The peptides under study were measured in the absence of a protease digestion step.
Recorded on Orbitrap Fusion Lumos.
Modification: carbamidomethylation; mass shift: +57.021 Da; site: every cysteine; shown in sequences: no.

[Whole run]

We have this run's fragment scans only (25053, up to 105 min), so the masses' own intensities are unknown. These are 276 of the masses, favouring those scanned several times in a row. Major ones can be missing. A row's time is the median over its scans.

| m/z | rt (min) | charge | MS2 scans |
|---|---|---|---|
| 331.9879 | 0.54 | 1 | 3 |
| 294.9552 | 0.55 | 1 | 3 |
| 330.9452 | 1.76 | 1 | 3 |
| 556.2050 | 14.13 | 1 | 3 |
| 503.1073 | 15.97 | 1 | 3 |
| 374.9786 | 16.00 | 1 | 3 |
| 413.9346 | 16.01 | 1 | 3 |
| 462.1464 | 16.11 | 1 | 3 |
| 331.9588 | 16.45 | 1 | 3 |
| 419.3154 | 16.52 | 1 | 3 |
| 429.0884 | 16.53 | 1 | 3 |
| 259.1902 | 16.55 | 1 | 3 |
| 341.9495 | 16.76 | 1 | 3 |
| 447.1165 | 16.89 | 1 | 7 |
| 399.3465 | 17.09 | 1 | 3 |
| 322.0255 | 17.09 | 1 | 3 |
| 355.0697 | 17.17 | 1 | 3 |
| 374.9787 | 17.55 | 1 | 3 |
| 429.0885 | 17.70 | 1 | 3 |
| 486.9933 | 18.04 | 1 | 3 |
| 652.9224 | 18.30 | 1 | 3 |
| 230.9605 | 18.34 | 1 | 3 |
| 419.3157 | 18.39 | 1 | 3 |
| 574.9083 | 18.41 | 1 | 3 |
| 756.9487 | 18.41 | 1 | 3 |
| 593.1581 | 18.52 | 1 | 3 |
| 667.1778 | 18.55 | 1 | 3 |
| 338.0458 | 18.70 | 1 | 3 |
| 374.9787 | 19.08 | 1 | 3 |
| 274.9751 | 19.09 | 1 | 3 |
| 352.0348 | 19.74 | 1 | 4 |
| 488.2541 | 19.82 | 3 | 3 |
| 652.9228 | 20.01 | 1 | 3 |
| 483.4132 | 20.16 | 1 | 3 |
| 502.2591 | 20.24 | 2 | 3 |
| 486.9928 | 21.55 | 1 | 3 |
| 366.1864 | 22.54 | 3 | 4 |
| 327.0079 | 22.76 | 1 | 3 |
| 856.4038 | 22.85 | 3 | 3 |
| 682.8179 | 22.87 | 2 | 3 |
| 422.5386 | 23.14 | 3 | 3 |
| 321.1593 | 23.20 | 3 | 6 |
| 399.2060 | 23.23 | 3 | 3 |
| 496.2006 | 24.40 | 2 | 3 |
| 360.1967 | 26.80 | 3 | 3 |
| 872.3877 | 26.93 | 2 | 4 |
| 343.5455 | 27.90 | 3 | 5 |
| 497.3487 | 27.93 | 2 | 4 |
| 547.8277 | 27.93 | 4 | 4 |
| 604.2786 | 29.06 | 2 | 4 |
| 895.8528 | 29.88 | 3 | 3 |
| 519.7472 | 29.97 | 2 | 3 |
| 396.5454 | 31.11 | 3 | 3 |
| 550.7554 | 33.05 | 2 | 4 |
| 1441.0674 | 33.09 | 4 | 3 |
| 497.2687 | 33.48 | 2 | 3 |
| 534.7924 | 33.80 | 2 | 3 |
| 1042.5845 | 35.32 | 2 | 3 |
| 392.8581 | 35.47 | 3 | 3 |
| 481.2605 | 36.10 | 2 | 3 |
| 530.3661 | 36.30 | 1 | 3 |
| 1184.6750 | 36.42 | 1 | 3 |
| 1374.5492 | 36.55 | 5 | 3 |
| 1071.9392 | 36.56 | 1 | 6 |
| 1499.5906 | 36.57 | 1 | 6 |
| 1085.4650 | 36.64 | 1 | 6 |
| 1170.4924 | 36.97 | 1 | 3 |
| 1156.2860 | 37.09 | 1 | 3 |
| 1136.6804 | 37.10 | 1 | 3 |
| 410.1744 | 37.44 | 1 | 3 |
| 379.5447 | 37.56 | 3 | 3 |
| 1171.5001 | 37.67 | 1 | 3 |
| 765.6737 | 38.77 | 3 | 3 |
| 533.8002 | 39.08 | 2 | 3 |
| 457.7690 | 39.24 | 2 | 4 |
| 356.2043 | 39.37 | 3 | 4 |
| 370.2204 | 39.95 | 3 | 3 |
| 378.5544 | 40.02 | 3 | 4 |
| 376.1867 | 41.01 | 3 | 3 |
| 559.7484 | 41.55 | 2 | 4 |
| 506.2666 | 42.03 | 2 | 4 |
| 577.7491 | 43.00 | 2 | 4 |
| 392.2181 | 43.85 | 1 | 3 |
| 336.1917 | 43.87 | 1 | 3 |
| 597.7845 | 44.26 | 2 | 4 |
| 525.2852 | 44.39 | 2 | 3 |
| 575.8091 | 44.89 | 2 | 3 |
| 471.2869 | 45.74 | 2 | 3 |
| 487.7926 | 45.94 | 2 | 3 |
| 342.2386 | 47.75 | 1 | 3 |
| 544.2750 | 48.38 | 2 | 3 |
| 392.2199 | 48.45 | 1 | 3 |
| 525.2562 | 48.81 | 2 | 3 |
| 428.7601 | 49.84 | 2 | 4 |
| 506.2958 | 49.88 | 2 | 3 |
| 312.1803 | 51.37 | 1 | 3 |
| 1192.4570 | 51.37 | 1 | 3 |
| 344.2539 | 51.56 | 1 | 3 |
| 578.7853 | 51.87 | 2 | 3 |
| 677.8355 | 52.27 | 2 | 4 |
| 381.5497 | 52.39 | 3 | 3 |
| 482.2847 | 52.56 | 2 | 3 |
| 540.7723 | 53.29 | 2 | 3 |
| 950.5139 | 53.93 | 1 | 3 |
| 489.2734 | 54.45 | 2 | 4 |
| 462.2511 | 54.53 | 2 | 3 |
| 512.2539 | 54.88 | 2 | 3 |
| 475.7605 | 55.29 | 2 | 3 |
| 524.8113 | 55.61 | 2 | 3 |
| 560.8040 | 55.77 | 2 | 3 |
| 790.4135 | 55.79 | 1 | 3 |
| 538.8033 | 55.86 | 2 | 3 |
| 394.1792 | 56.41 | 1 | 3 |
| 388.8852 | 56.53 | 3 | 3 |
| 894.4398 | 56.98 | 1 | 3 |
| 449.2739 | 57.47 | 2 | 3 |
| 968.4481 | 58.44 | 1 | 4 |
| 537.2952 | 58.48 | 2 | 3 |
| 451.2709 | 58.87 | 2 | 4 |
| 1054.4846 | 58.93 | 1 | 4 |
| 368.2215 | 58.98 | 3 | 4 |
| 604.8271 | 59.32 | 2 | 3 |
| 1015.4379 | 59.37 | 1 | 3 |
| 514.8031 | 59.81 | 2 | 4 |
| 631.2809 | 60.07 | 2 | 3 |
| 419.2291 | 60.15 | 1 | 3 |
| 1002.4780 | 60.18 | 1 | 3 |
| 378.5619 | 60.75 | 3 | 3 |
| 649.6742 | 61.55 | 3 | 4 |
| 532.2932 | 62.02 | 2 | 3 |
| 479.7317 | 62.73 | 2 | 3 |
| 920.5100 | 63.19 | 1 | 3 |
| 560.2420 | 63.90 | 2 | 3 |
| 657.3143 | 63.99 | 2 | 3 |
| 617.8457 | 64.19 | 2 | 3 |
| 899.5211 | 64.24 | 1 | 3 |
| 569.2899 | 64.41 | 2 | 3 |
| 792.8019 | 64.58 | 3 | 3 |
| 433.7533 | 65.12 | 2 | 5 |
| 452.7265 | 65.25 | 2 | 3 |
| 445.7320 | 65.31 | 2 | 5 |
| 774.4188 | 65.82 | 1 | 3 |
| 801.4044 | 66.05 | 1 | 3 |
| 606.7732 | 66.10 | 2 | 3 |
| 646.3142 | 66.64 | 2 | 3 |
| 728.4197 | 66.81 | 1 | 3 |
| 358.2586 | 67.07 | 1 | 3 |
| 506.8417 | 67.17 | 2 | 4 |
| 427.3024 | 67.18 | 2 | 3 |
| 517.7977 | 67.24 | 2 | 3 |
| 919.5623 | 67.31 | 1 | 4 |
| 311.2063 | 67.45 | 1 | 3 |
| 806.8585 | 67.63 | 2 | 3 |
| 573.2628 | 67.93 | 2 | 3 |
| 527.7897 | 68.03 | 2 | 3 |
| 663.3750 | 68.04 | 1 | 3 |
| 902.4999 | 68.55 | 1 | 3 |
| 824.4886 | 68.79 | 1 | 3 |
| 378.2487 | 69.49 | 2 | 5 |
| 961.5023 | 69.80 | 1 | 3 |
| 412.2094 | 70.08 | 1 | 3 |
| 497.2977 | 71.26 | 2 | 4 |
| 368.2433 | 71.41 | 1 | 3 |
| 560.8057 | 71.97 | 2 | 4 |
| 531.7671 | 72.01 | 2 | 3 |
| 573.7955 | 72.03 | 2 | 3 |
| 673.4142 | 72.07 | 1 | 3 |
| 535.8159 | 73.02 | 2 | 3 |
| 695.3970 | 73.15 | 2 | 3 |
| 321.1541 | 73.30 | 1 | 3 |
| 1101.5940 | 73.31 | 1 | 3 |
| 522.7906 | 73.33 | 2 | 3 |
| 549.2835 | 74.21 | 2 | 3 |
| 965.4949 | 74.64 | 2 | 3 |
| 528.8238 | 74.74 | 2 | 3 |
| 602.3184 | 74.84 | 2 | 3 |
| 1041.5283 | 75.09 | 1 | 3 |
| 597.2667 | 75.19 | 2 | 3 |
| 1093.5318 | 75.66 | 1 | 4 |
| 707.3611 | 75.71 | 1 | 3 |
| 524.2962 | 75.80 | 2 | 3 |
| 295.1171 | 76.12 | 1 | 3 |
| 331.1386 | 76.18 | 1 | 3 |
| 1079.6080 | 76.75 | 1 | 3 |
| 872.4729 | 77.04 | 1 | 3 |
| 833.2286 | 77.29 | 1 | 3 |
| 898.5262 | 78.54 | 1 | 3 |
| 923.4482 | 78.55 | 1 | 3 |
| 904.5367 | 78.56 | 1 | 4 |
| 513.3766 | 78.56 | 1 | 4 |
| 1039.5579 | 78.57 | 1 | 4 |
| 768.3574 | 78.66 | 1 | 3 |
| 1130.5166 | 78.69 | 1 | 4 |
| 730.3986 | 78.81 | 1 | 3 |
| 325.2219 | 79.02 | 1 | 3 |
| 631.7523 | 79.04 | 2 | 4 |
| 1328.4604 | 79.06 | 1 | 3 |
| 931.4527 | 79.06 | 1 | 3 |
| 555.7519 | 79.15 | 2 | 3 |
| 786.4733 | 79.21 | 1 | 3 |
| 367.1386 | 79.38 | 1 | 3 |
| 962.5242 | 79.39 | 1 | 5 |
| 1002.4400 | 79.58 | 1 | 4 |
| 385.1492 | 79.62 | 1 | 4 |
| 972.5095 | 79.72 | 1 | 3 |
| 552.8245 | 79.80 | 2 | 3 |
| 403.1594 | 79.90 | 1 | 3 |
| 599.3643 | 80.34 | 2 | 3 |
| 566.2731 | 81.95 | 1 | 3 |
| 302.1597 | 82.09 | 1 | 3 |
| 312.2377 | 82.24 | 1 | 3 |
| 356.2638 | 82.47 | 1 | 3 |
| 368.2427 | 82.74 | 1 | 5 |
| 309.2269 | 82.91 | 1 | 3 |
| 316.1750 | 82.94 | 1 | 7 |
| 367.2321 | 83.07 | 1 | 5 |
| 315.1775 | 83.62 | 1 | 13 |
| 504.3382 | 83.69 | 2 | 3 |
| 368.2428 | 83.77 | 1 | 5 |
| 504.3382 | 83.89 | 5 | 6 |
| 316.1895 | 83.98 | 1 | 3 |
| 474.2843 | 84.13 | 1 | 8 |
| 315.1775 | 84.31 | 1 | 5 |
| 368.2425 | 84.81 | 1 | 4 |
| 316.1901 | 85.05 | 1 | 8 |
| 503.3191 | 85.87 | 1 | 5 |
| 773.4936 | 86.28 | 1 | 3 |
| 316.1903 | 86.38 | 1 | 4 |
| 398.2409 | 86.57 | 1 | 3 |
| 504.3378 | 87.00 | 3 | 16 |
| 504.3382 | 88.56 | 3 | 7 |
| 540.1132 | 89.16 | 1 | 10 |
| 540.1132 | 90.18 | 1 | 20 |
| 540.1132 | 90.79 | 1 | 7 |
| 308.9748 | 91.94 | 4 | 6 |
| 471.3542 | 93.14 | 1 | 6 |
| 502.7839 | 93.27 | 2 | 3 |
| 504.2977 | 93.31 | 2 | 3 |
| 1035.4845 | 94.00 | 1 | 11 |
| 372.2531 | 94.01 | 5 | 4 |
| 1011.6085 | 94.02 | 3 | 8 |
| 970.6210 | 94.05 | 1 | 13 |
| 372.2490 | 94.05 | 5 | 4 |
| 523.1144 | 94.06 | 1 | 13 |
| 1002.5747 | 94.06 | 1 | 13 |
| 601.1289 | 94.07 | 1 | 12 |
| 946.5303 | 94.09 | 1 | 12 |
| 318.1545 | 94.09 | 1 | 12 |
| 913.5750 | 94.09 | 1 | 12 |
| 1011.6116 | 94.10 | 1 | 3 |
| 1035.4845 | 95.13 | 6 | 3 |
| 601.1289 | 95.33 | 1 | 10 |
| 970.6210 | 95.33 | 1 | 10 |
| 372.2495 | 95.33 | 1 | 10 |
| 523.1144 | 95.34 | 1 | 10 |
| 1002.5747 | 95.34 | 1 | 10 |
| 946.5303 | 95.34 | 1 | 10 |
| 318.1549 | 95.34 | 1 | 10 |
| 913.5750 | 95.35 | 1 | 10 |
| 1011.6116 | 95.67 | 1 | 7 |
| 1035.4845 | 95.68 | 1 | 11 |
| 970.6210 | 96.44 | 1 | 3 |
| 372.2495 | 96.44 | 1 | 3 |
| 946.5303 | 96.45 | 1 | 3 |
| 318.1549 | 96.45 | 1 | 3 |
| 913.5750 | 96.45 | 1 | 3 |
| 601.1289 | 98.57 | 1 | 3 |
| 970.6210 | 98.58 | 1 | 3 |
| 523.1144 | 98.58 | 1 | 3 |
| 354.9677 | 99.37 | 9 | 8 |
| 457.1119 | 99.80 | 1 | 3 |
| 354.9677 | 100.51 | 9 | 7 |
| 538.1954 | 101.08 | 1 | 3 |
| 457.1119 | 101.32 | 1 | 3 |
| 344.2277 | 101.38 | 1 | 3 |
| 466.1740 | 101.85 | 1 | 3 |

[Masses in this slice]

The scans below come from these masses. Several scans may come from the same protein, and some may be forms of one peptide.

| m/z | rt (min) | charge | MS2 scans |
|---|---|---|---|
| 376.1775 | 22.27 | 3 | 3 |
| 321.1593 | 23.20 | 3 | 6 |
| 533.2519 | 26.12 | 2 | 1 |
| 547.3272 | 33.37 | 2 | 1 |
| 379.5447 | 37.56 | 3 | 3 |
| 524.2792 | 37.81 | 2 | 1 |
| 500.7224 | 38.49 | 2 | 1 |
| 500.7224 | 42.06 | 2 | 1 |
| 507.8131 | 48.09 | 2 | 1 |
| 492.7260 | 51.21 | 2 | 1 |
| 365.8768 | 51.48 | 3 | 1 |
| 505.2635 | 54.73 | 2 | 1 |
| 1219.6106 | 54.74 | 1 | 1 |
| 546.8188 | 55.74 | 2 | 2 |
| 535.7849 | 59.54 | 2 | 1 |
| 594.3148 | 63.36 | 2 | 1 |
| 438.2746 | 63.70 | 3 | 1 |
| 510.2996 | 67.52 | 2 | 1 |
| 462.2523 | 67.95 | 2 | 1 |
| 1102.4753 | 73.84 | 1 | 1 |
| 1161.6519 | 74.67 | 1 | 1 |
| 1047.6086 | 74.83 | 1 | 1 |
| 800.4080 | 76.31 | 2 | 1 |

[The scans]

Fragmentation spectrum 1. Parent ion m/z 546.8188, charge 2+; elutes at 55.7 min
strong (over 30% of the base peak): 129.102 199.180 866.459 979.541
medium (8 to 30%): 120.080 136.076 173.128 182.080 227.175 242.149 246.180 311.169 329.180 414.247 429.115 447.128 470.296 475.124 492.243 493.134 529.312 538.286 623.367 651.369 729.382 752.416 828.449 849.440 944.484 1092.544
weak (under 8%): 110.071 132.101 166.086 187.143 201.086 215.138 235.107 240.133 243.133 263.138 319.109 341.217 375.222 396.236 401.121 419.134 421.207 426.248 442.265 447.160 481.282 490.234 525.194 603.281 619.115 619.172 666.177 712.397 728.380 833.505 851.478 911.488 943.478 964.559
Fragment matches:
Y immonium	136.076
internal-TI-CO	187.143
a2	199.180
internal-TI	215.138
b2	227.175
y2	246.180
internal-LNT-H2O	311.169
internal-LNT	329.180
b3	341.217
y3	375.222
internal-YEK	421.207
b4	442.265
internal-NTIY	492.243
y4	538.286
y5	651.369
y6	752.416
y7-NH3	849.440
y7	866.459
y8	979.541
Leading candidate: ILNTIYEKV [99%]

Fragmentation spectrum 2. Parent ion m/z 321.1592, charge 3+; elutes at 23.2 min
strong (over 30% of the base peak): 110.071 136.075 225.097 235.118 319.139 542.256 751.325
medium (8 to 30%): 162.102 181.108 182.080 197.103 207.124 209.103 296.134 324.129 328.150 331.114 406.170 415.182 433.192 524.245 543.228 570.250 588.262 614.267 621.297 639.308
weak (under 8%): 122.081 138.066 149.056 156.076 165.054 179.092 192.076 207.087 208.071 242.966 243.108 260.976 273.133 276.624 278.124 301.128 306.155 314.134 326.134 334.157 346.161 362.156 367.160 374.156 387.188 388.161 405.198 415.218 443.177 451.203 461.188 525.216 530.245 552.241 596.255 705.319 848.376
Fragment matches: none made
Leading candidate: unidentified

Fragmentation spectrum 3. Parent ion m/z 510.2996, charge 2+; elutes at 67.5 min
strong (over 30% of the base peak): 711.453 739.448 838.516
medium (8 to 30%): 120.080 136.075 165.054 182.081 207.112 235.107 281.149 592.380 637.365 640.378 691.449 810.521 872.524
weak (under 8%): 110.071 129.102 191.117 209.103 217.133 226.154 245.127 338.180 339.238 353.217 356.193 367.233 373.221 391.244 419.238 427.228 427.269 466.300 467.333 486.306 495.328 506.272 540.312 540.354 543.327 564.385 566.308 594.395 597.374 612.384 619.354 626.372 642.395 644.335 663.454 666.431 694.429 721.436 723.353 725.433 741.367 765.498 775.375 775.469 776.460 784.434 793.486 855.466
Fragment matches:
F immonium	120.080
Y immonium	136.075
y1	182.081
a2	217.133
internal-PK	226.154
b2	245.127
y2	281.149
internal-PKL	339.238
internal-GPVV	353.217
b3-NH3	356.193
internal-LGPV	367.233
b3	373.221
b4	486.306
b5	543.327
internal-PKLGPV	592.380
a6	612.384
b6	640.378
a7	711.453
b7-H2O	721.436
b7	739.448
y7	775.469
a8	810.521
b8	838.516
y8	872.524
Leading candidate: FPKLGPVVY [99%]
Apparently also in the isolation window: YAFPLAHSL, 2+, precursor 509.77. Ions: b2 235.107, y4 427.228, y5 540.312, y6 637.365, y7 784.434, y8 855.466

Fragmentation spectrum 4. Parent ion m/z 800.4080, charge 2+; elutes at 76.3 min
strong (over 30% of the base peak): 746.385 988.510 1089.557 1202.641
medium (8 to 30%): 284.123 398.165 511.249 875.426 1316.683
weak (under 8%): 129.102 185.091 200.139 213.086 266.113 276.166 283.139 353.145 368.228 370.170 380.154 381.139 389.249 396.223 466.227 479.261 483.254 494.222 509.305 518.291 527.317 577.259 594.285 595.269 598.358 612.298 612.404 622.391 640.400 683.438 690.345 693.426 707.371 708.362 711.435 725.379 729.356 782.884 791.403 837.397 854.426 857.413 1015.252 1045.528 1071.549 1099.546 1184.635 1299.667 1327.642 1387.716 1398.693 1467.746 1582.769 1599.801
Fragment matches:
a2	185.091
b2	213.086
b3-H2O	266.113
y2	276.166
internal-PAN	283.139
b3	284.123
a4	370.170
b4-H2O	380.154
b4-NH3	381.139
y3	389.249
internal-PANI	396.223
b4	398.165
a5	483.254
b5-NH3	494.222
b5	511.249
y4	518.291
b6-H2O	594.285
b6-NH3	595.269
b6	612.298
b7-H2O	707.371
b7	725.379
y6-NH3	729.356
y6	746.385
p-H2O++	791.403
b8-NH3	837.397
b8	854.426
y7-H2O	857.413
y7	875.426
y8	988.510
y9-H2O	1071.549
y9	1089.557
y10-H2O	1184.635
y10	1202.641
y11-NH3	1299.667
y11	1316.683
y12	1387.716
y13-NH3	1467.746
p	1599.801
Leading candidate: DPANITLEPMEIRT [99%]

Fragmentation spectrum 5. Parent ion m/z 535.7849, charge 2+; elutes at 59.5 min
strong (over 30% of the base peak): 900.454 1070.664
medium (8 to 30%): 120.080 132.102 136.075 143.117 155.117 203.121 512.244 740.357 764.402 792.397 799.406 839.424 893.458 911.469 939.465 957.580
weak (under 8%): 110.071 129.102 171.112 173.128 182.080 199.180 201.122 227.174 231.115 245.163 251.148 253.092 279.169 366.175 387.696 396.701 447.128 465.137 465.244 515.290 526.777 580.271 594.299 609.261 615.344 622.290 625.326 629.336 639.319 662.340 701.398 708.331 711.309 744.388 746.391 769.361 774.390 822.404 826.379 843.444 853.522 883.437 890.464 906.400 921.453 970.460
Fragment matches:
F immonium	120.080
y1	132.102
Y immonium	136.075
a2	143.117
b2	171.112
y2	279.169
b7-H2O++	387.696
b7++	396.701
b5	515.290
p-H2O++	526.777
b6	629.336
a7	764.402
b7-H2O	774.390
b7	792.397
y6	799.406
y7	900.454
a8	911.469
b8-H2O	921.453
b8	939.465
Leading candidate: GLTSRNYFL [99%]

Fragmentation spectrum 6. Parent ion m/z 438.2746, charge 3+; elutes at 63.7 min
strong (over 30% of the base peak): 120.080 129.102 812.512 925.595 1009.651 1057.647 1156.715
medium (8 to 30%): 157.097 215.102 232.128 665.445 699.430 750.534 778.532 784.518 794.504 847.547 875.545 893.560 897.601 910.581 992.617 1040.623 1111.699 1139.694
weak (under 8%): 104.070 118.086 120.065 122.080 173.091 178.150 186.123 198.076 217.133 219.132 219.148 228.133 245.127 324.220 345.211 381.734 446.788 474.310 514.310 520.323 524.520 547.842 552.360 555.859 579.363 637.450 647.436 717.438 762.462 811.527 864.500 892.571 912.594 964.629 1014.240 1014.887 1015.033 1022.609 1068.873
Fragment matches:
y1	118.086
F immonium	120.080
a2	129.102
b2	157.097
internal-GK	186.123
y2-NH3	215.102
internal-FP-CO	217.133
internal-LN	228.133
y2	232.128
internal-FP	245.127
y3	345.211
internal-FPLR	514.310
internal-PLRGK	552.360
internal-PLRGKI	665.445
y8	912.594
y9-NH3	992.617
y9	1009.651
y10-NH3	1139.694
y10	1156.715
Leading candidate: GVFPLRGKILNV [95%]

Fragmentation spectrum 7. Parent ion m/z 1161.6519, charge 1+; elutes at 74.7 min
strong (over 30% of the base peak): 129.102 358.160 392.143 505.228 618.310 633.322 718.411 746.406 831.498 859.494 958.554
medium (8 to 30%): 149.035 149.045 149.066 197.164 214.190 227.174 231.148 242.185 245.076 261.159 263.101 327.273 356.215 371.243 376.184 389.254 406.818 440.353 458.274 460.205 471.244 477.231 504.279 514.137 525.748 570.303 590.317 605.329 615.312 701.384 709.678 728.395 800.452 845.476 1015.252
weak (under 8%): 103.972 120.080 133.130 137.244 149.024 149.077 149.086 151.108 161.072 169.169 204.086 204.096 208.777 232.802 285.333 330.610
Fragment matches:
F immonium	120.080
y2	204.096
a2	214.190
b2	242.185
internal-EIL	356.215
internal-DEI	358.160
internal-IFD	376.184
b3	389.254
internal-FDE	392.143
internal-DEIL	471.244
b4	504.279
internal-IFDE	505.228
a5	605.329
b5-H2O	615.312
b5	633.322
a6	718.411
b6-H2O	728.395
b6	746.406
a7	831.498
b7	859.494
b8	958.554
Leading candidate: KIFDEILVNA [99%]

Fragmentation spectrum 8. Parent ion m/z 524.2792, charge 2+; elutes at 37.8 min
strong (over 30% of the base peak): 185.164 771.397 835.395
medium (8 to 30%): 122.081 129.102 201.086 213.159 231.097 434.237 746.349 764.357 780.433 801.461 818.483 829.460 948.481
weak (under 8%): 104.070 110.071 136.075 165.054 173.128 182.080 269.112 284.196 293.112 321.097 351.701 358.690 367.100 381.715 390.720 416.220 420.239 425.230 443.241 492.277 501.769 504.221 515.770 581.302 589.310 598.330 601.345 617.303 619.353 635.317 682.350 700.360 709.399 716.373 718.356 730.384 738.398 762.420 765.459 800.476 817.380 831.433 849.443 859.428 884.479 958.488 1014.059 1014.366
Fragment matches:
a2	185.164
y2-H2O	201.086
b2	213.159
b3	284.196
b6++	358.690
p-CH4SO++	492.277
internal-AERM[+15.9949]	504.221
y5-H2O	617.303
y5	635.317
y6-CH4SO	700.360
b6	716.373
y6-H2O	746.349
y6	764.357
b7-CH4SO	765.459
y7-CH4SO	771.397
a7	801.461
y7-H2O	817.380
b7	829.460
y7	835.395
y8-CH4SO	884.479
y8	948.481
Leading candidate: VIAERM[+15.9949]IEA [99%]

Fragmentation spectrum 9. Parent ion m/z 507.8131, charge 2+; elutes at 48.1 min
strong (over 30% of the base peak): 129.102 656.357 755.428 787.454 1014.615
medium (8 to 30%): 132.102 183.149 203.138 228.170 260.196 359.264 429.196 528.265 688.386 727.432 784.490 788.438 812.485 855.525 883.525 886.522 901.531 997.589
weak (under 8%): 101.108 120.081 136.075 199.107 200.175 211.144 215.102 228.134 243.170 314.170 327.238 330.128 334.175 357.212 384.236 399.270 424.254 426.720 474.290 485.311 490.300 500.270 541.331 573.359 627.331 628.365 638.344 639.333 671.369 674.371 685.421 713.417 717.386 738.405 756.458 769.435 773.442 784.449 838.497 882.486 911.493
Fragment matches:
a1	101.108
y1	132.102
a2	200.175
b2-NH3	211.144
b2	228.170
y2-NH3	243.170
y2	260.196
internal-VVD	314.170
b3	327.238
internal-DVD	330.128
y3	359.264
b4-H2O	424.254
internal-VDVD	429.196
y4	474.290
b5	541.331
y5	573.359
a6	628.365
b6-H2O	638.344
b6-NH3	639.333
b6	656.357
y6	688.386
a7	727.432
b7-NH3	738.405
b7	755.428
y7-H2O	769.435
y7	787.454
a8	855.525
b8	883.525
y8	886.522
p	1014.615
Leading candidate: KVVDVDVKL [99%]

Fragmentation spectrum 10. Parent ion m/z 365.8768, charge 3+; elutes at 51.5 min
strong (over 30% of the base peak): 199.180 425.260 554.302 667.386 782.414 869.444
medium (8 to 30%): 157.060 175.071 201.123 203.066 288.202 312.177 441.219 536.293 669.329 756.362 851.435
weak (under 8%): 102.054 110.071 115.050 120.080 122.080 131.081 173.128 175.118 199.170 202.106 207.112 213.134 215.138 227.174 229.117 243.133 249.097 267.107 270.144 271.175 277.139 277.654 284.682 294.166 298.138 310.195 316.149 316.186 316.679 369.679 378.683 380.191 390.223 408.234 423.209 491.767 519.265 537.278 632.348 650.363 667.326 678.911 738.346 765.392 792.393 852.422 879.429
Fragment matches:
E immonium	102.054
H immonium	110.071
internal-IS-CO	173.128
internal-SD-CO	175.071
a2	199.180
internal-IS	201.123
internal-SD	203.066
y3++	213.134
internal-LE-CO	215.138
b2	227.174
internal-DL	229.117
internal-LE	243.133
internal-EH-H2O	249.097
internal-EH	267.107
y2-NH3	271.175
y4++	277.654
y2	288.202
internal-HR	294.166
internal-ISD-H2O	298.138
internal-ISD	316.149
internal-LEH	380.191
y3-NH3	408.234
internal-EHR	423.209
y3	425.260
y8++	491.767
y4-H2O	536.293
y4-NH3	537.278
y4	554.302
y5-NH3	650.363
y5	667.386
y6-NH3	765.392
y6	782.414
y7-H2O	851.435
y7-NH3	852.422
y7	869.444
Leading candidate: LISDLEHRL [99%]

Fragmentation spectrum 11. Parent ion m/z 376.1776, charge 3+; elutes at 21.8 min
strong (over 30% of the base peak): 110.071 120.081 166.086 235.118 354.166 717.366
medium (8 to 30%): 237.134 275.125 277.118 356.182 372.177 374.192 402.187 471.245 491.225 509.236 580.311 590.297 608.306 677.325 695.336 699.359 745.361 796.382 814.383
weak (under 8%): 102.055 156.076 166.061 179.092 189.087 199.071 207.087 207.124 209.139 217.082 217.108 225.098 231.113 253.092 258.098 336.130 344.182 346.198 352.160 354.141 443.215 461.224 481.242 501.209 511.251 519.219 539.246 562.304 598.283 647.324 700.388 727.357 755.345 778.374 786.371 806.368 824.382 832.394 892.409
Fragment matches:
E immonium	102.055
H immonium	110.071
F immonium	120.081
y1	166.086
internal-SE-CO	189.087
internal-SE-H2O	199.071
internal-HS-H2O	207.087
a2	207.124
internal-HV-CO	209.139
internal-SE	217.082
b2-H2O	217.108
internal-HS	225.098
b2	235.118
internal-HV	237.134
internal-HH	275.125
y2-H2O	277.118
internal-HSE-H2O	336.130
a3	344.182
internal-HSE	354.141
b3-H2O	354.166
b3	372.177
internal-HHV	374.192
internal-HVHS	461.224
internal-PHHV	471.245
a4	481.242
b4-H2O	491.225
y4-H2O	501.209
b4	509.236
internal-HHVH	511.251
y4	519.219
a5	580.311
b5-H2O	590.297
b5	608.306
internal-PHHVHS	695.336
a6	717.366
b6-H2O	727.357
b6	745.361
y6	755.345
b7-H2O	814.383
b7	832.394
y7	892.409
Leading candidate: HPHHVHSEF [99%]

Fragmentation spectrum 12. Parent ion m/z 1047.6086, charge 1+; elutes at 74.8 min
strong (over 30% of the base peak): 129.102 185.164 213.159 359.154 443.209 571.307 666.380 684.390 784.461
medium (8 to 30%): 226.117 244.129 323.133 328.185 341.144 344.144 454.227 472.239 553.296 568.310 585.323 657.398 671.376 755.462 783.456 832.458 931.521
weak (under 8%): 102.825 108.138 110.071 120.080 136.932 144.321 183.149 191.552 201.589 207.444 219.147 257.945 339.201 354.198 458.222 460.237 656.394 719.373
Fragment matches:
F immonium	120.080
a2	185.164
b2	213.159
internal-DK	244.129
b3	328.185
internal-LDD	344.144
internal-DDK	359.154
b4	443.209
internal-LDDK	472.239
b5-H2O	553.296
b5	571.307
a6	656.394
b6-H2O	666.380
b6	684.390
a7	755.462
b7	783.456
Leading candidate: VLDDKLVFV [99%]

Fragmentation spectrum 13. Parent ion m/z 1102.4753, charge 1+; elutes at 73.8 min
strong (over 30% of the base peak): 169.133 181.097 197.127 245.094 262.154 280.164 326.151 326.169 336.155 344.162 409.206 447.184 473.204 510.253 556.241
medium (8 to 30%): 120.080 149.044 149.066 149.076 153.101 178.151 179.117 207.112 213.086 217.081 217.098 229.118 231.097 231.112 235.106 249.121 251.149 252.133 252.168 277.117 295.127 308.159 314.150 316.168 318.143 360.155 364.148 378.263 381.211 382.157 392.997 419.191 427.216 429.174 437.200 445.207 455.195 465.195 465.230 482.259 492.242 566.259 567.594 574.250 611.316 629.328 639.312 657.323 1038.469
Fragment matches:
F immonium	120.080
b2-CH4SO	181.097
a2	217.098
b2	245.094
y2-H2O	277.117
b3-CH4SO	280.164
y2	295.127
internal-PVE-H2O	308.159
a3	316.168
internal-TFS-H2O	318.143
internal-PVE	326.169
internal-TFS	336.155
b3	344.162
y3-H2O	364.148
y3	382.157
b4-CH4SO	409.206
internal-PVET	427.216
a4	445.207
b4-H2O	455.195
internal-ETFS	465.195
b4	473.204
b5-CH4SO	510.253
b5-H2O	556.241
b5	574.250
b6-CH4SO	657.323
p-CH4SO	1038.469
Leading candidate: M[+15.9949]PVETFSEF [99%]

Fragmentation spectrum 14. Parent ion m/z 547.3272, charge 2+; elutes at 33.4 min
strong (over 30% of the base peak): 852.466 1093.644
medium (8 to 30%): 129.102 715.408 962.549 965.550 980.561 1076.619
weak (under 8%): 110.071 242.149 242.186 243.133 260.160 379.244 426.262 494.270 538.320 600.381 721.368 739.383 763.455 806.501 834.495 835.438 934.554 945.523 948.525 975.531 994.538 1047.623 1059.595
Fragment matches:
H immonium	110.071
y2-H2O	242.149
b2	242.186
y2-NH3	243.133
y2	260.160
b3	379.244
b4	494.270
p-H2O++	538.320
y5	600.381
y6	715.408
b6	763.455
a7	806.501
b7	834.495
y7-NH3	835.438
y7	852.466
a8	934.554
b8-NH3	945.523
y8-NH3	948.525
b8	962.549
y8	965.550
p	1093.644
Leading candidate: KLHDRLAQL [99%]

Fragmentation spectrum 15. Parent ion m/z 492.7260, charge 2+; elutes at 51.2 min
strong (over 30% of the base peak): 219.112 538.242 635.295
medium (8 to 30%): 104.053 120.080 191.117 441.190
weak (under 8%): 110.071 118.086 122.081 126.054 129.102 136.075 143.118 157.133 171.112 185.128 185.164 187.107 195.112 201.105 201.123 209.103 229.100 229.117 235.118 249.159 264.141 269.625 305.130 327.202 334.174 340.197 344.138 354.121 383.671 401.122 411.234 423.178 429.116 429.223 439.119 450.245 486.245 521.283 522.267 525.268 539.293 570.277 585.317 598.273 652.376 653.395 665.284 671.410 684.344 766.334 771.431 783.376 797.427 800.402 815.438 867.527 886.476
Fragment matches:
M immonium	104.053
H immonium	110.071
F immonium	120.080
a2	191.117
internal-PP	195.112
b2-H2O	201.105
b2	219.112
internal-MP	229.100
internal-PH	235.118
y5++	269.625
y3	344.138
y7++	383.671
y4-H2O	423.178
internal-PPPH	429.223
y4	441.190
internal-PPPHG	486.245
y5	538.242
y6	635.295
y7	766.334
Leading candidate: FAMPPPHGM [99%]

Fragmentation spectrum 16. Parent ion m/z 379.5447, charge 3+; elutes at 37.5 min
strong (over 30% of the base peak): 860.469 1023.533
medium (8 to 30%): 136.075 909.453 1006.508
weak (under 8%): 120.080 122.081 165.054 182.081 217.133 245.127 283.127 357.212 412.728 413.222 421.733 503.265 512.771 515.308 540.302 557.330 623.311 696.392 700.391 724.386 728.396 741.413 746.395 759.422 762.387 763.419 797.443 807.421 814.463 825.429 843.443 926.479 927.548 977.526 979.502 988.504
Fragment matches: none made
Leading candidate: no reliable match

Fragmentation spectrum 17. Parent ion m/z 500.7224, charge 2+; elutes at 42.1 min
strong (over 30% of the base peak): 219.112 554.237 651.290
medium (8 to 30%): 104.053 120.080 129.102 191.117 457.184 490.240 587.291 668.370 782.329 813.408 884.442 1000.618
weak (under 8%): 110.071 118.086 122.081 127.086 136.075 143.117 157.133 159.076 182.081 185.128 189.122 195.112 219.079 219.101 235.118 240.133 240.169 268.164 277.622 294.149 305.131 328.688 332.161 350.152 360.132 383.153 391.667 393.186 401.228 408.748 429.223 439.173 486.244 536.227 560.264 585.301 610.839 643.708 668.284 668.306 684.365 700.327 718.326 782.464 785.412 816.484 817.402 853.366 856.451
Against scan 15, the neutral mass is about 15.99 Da heavier. Recurring here: scan 15's b2. Shifted by that mass, divided by the ion's charge: that scan's y3 to 360.132, y4 to 457.184, y5 to 554.237, y5++ to 277.622, y6 to 651.290.
Fragment matches:
M immonium	104.053
H immonium	110.071
F immonium	120.080
y2-CH4SO	159.076
a2	191.117
internal-PP	195.112
b2	219.112
internal-PH	235.118
y5++	277.622
b3	350.152
y3	360.132
y7++	391.667
y4-CH4SO	393.186
internal-PPPH	429.223
y4-H2O	439.173
y4	457.184
internal-PPPHG	486.244
y5-CH4SO	490.240
y5	554.237
y6-CH4SO	587.291
y6	651.290
y7-CH4SO	718.326
y7	782.329
y8	853.366
Leading candidate: FAMPPPHGM[+15.9949] [99%]

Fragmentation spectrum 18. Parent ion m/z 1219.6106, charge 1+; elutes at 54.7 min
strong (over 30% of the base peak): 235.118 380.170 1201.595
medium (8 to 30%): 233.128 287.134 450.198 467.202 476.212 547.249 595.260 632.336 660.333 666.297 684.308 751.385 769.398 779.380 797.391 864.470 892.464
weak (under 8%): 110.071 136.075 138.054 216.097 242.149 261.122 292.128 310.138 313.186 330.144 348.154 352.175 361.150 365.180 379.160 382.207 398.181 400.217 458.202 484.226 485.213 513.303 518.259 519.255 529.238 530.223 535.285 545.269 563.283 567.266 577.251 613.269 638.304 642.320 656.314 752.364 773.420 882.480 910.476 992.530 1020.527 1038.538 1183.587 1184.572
Fragment matches:
H immonium	110.071
Y immonium	136.075
b2	235.118
internal-SQA	287.134
y2-H2O	292.128
y2	310.138
internal-QAL	313.186
internal-PYS-H2O	330.144
internal-PYS	348.154
internal-YSQ-H2O	361.150
internal-YSQ	379.160
b3	398.181
internal-SQAL	400.217
internal-YSQA	450.198
internal-PYSQ	476.212
b4	485.213
internal-PYSQA	547.249
b5-H2O	595.260
b5	613.269
a6	656.314
internal-PYSQAL	660.333
b6-H2O	666.297
b6	684.308
a7	769.398
b7-H2O	779.380
b7	797.391
a8	882.480
b8-H2O	892.464
b8	910.476
b9-H2O	1020.527
b9	1038.538
p-H2O	1201.595
Leading candidate: HPYSQALIQY [99%]

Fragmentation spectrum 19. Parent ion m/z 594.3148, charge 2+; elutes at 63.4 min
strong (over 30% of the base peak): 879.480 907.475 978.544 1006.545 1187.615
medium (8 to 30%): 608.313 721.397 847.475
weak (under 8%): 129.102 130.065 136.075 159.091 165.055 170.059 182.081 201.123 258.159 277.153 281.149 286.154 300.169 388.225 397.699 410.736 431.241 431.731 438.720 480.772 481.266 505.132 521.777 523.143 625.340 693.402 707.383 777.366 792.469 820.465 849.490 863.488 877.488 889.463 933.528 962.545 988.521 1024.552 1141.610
Fragment matches:
Y immonium	136.075
W immonium	159.091
y1	182.081
y2	281.149
y7-H2O++	481.266
b5	608.313
a6	693.402
b6	721.397
a7	879.480
b7-H2O	889.463
b7	907.475
a8	978.544
b8	1006.545
p	1187.615
Leading candidate: [-17.0265]-QPRKDLWVY [98%]

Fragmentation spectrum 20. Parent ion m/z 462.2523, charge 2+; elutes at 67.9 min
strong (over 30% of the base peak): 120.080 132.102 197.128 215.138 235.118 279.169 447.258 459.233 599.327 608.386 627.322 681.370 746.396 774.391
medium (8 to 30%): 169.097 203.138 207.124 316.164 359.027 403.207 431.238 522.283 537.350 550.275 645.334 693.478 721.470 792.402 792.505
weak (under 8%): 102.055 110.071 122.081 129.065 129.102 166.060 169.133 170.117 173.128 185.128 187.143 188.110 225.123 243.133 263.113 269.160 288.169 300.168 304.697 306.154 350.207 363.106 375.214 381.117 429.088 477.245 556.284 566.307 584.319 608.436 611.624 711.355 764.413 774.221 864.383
Fragment matches:
a1	102.055
H immonium	110.071
F immonium	120.080
y1	132.102
internal-PA	169.097
internal-PH-CO	207.124
a2	215.138
b2-H2O	225.123
internal-PH	235.118
b2	243.133
y2	279.169
internal-HPA	306.154
internal-PAF	316.164
y3	350.207
internal-PHPA	403.207
y4	447.258
b4-H2O	459.233
b4	477.245
internal-PHPAF	550.275
b5-H2O	556.284
y5	584.319
b6-H2O	627.322
b6	645.334
y6	681.370
b7-H2O	774.391
b7	792.402
Leading candidate: ELPHPAFL [99%]

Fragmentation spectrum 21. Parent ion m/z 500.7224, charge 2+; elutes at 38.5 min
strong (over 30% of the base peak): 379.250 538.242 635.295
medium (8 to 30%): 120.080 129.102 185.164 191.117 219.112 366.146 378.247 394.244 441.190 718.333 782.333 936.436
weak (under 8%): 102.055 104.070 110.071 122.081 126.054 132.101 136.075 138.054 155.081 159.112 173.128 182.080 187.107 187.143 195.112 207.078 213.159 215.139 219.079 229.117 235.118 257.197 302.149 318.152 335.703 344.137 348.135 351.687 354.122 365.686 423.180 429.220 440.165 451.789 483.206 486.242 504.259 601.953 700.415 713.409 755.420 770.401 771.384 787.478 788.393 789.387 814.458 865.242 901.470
Compared with scan 15, this peptide measures about 15.99 Da heavier. The peaks in common include that scan's b2, y3, y4, y5 and y6. Shifted by that mass: scan 15's y7 to 782.333.
Fragment matches:
H immonium	110.071
F immonium	120.080
a2	191.117
internal-PP	195.112
y2	207.078
internal-AM[+15.9949]	219.079
b2	219.112
internal-PH	235.118
b3-CH4SO	302.149
y6++	318.152
y3	344.137
b3-H2O	348.135
b3	366.146
y4-H2O	423.180
internal-PPPH	429.220
y4	441.190
internal-PPPHG	486.242
y5	538.242
y6	635.295
y7-CH4SO	718.333
y7	782.333
Leading candidate: FAM[+15.9949]PPPHGM [99%]

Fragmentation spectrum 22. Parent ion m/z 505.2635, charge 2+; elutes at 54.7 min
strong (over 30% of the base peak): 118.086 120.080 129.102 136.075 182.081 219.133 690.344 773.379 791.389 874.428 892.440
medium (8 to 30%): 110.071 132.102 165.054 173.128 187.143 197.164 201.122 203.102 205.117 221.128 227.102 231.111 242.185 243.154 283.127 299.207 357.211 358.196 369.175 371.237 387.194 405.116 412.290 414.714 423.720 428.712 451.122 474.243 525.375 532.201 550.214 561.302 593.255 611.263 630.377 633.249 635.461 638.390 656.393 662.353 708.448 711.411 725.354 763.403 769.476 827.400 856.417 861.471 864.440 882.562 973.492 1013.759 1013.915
Fragment matches:
y1	118.086
F immonium	120.080
y2-H2O	201.122
internal-TT	203.102
y2	219.133
b2	242.185
b3	357.211
b7-H2O++	387.194
b5	561.302
a6	662.353
b6	690.344
b7-H2O	773.379
b7	791.389
a8	864.440
b8-H2O	874.428
b8	892.440
Leading candidate: KLDFGETTV [99%]
Apparently also in the isolation window: KLLGKLPEL, 2+, precursor 505.83. Ions: y1 132.102, y3 358.196, b4 412.290, y6 656.393, y7 769.476, y8 882.562

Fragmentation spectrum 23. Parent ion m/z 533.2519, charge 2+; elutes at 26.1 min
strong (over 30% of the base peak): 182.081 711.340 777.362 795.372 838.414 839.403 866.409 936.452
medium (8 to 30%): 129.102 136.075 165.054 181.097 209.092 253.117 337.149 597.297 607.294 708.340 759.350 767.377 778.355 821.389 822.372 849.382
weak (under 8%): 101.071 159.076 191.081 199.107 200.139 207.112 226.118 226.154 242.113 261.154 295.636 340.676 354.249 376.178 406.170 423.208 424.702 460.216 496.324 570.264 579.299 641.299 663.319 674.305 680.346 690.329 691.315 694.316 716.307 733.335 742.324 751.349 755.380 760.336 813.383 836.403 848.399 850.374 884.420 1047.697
Fragment matches:
Q immonium	101.071
Y immonium	136.075
internal-SA	159.076
y1	182.081
a2	199.107
b2-H2O	209.092
internal-PQ	226.118
y2	253.117
b3-H2O	337.149
y8-NH3++	460.216
y5	597.297
b5-H2O	607.294
y6-NH3	694.316
b6-H2O	708.340
y6	711.340
b7-H2O	795.372
b7	813.383
y7-H2O	821.389
y7-NH3	822.372
y7	839.403
b8-H2O	866.409
b8	884.420
y8	936.452
Leading candidate: EPQNRTSAY [99%]

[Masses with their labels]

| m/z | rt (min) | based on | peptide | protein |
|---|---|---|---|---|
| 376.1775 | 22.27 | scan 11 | HPHHVHSEF | SPI1 |
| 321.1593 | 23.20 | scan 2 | not assigned | - |
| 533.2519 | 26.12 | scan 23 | EPQNRTSAY | SIPA1 |
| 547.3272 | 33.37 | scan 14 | KLHDRLAQL | LEMD3 |
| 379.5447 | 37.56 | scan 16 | not assigned | - |
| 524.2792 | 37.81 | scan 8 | VIAERM[+15.9949]IEA | ANO6 |
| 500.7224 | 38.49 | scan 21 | FAM[+15.9949]PPPHGM | SCAF4 |
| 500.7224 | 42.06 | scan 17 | FAMPPPHGM[+15.9949] | SCAF4 |
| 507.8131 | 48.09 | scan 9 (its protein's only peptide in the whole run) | KVVDVDVKL | KIF3B (rests on one peptide) |
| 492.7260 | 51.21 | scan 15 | FAMPPPHGM | SCAF4 |
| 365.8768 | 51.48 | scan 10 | LISDLEHRL | TRIM5 |
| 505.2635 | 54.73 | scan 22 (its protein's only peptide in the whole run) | KLDFGETTV | MAP3K5 (rests on one peptide) |
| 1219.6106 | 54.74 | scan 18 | HPYSQALIQY | SUPT6H |
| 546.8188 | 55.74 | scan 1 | ILNTIYEKV | ANO6 |
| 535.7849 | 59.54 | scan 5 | GLTSRNYFL | CSF2RA |
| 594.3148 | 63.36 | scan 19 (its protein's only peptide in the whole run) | [-17.0265]-QPRKDLWVY | KBTBD7 (rests on one peptide) |
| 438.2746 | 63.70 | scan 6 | GVFPLRGKILNV | TOP2A (or a close relative) |
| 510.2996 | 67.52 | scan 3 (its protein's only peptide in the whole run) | FPKLGPVVY | MARCHF5 (rests on one peptide) |
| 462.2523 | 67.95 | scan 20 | ELPHPAFL | CSF2RA |
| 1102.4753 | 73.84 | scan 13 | M[+15.9949]PVETFSEF | UBR4 |
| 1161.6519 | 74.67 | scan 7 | KIFDEILVNA | TOP2A (or a close relative) |
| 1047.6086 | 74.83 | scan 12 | VLDDKLVFV | ANO6 |
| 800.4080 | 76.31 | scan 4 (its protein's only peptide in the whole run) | DPANITLEPMEIRT | MAN2B1 (rests on one peptide) |

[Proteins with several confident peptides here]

- Scans 1, 8 and 12: 3 peptides of Anoctamin-6 (ANO6, Q4KMQ2, Homo sapiens). These scans cover residues 116-124, 522-530 and 892-900 of its 910 residues.
- Scans 5 and 20: 2 peptides of Granulocyte-macrophage colony-stimulating factor receptor subunit alpha (CSF2RA, P15509, Homo sapiens). These scans cover residues 12-19 and 185-193 of its 400 residues.
- Scans 6 and 7: 2 peptides of DNA topoisomerase 2-alpha (TOP2A, P11388, Homo sapiens). These scans cover residues 83-92 and 482-493 of its 1531 residues. Each could also come from a close relative.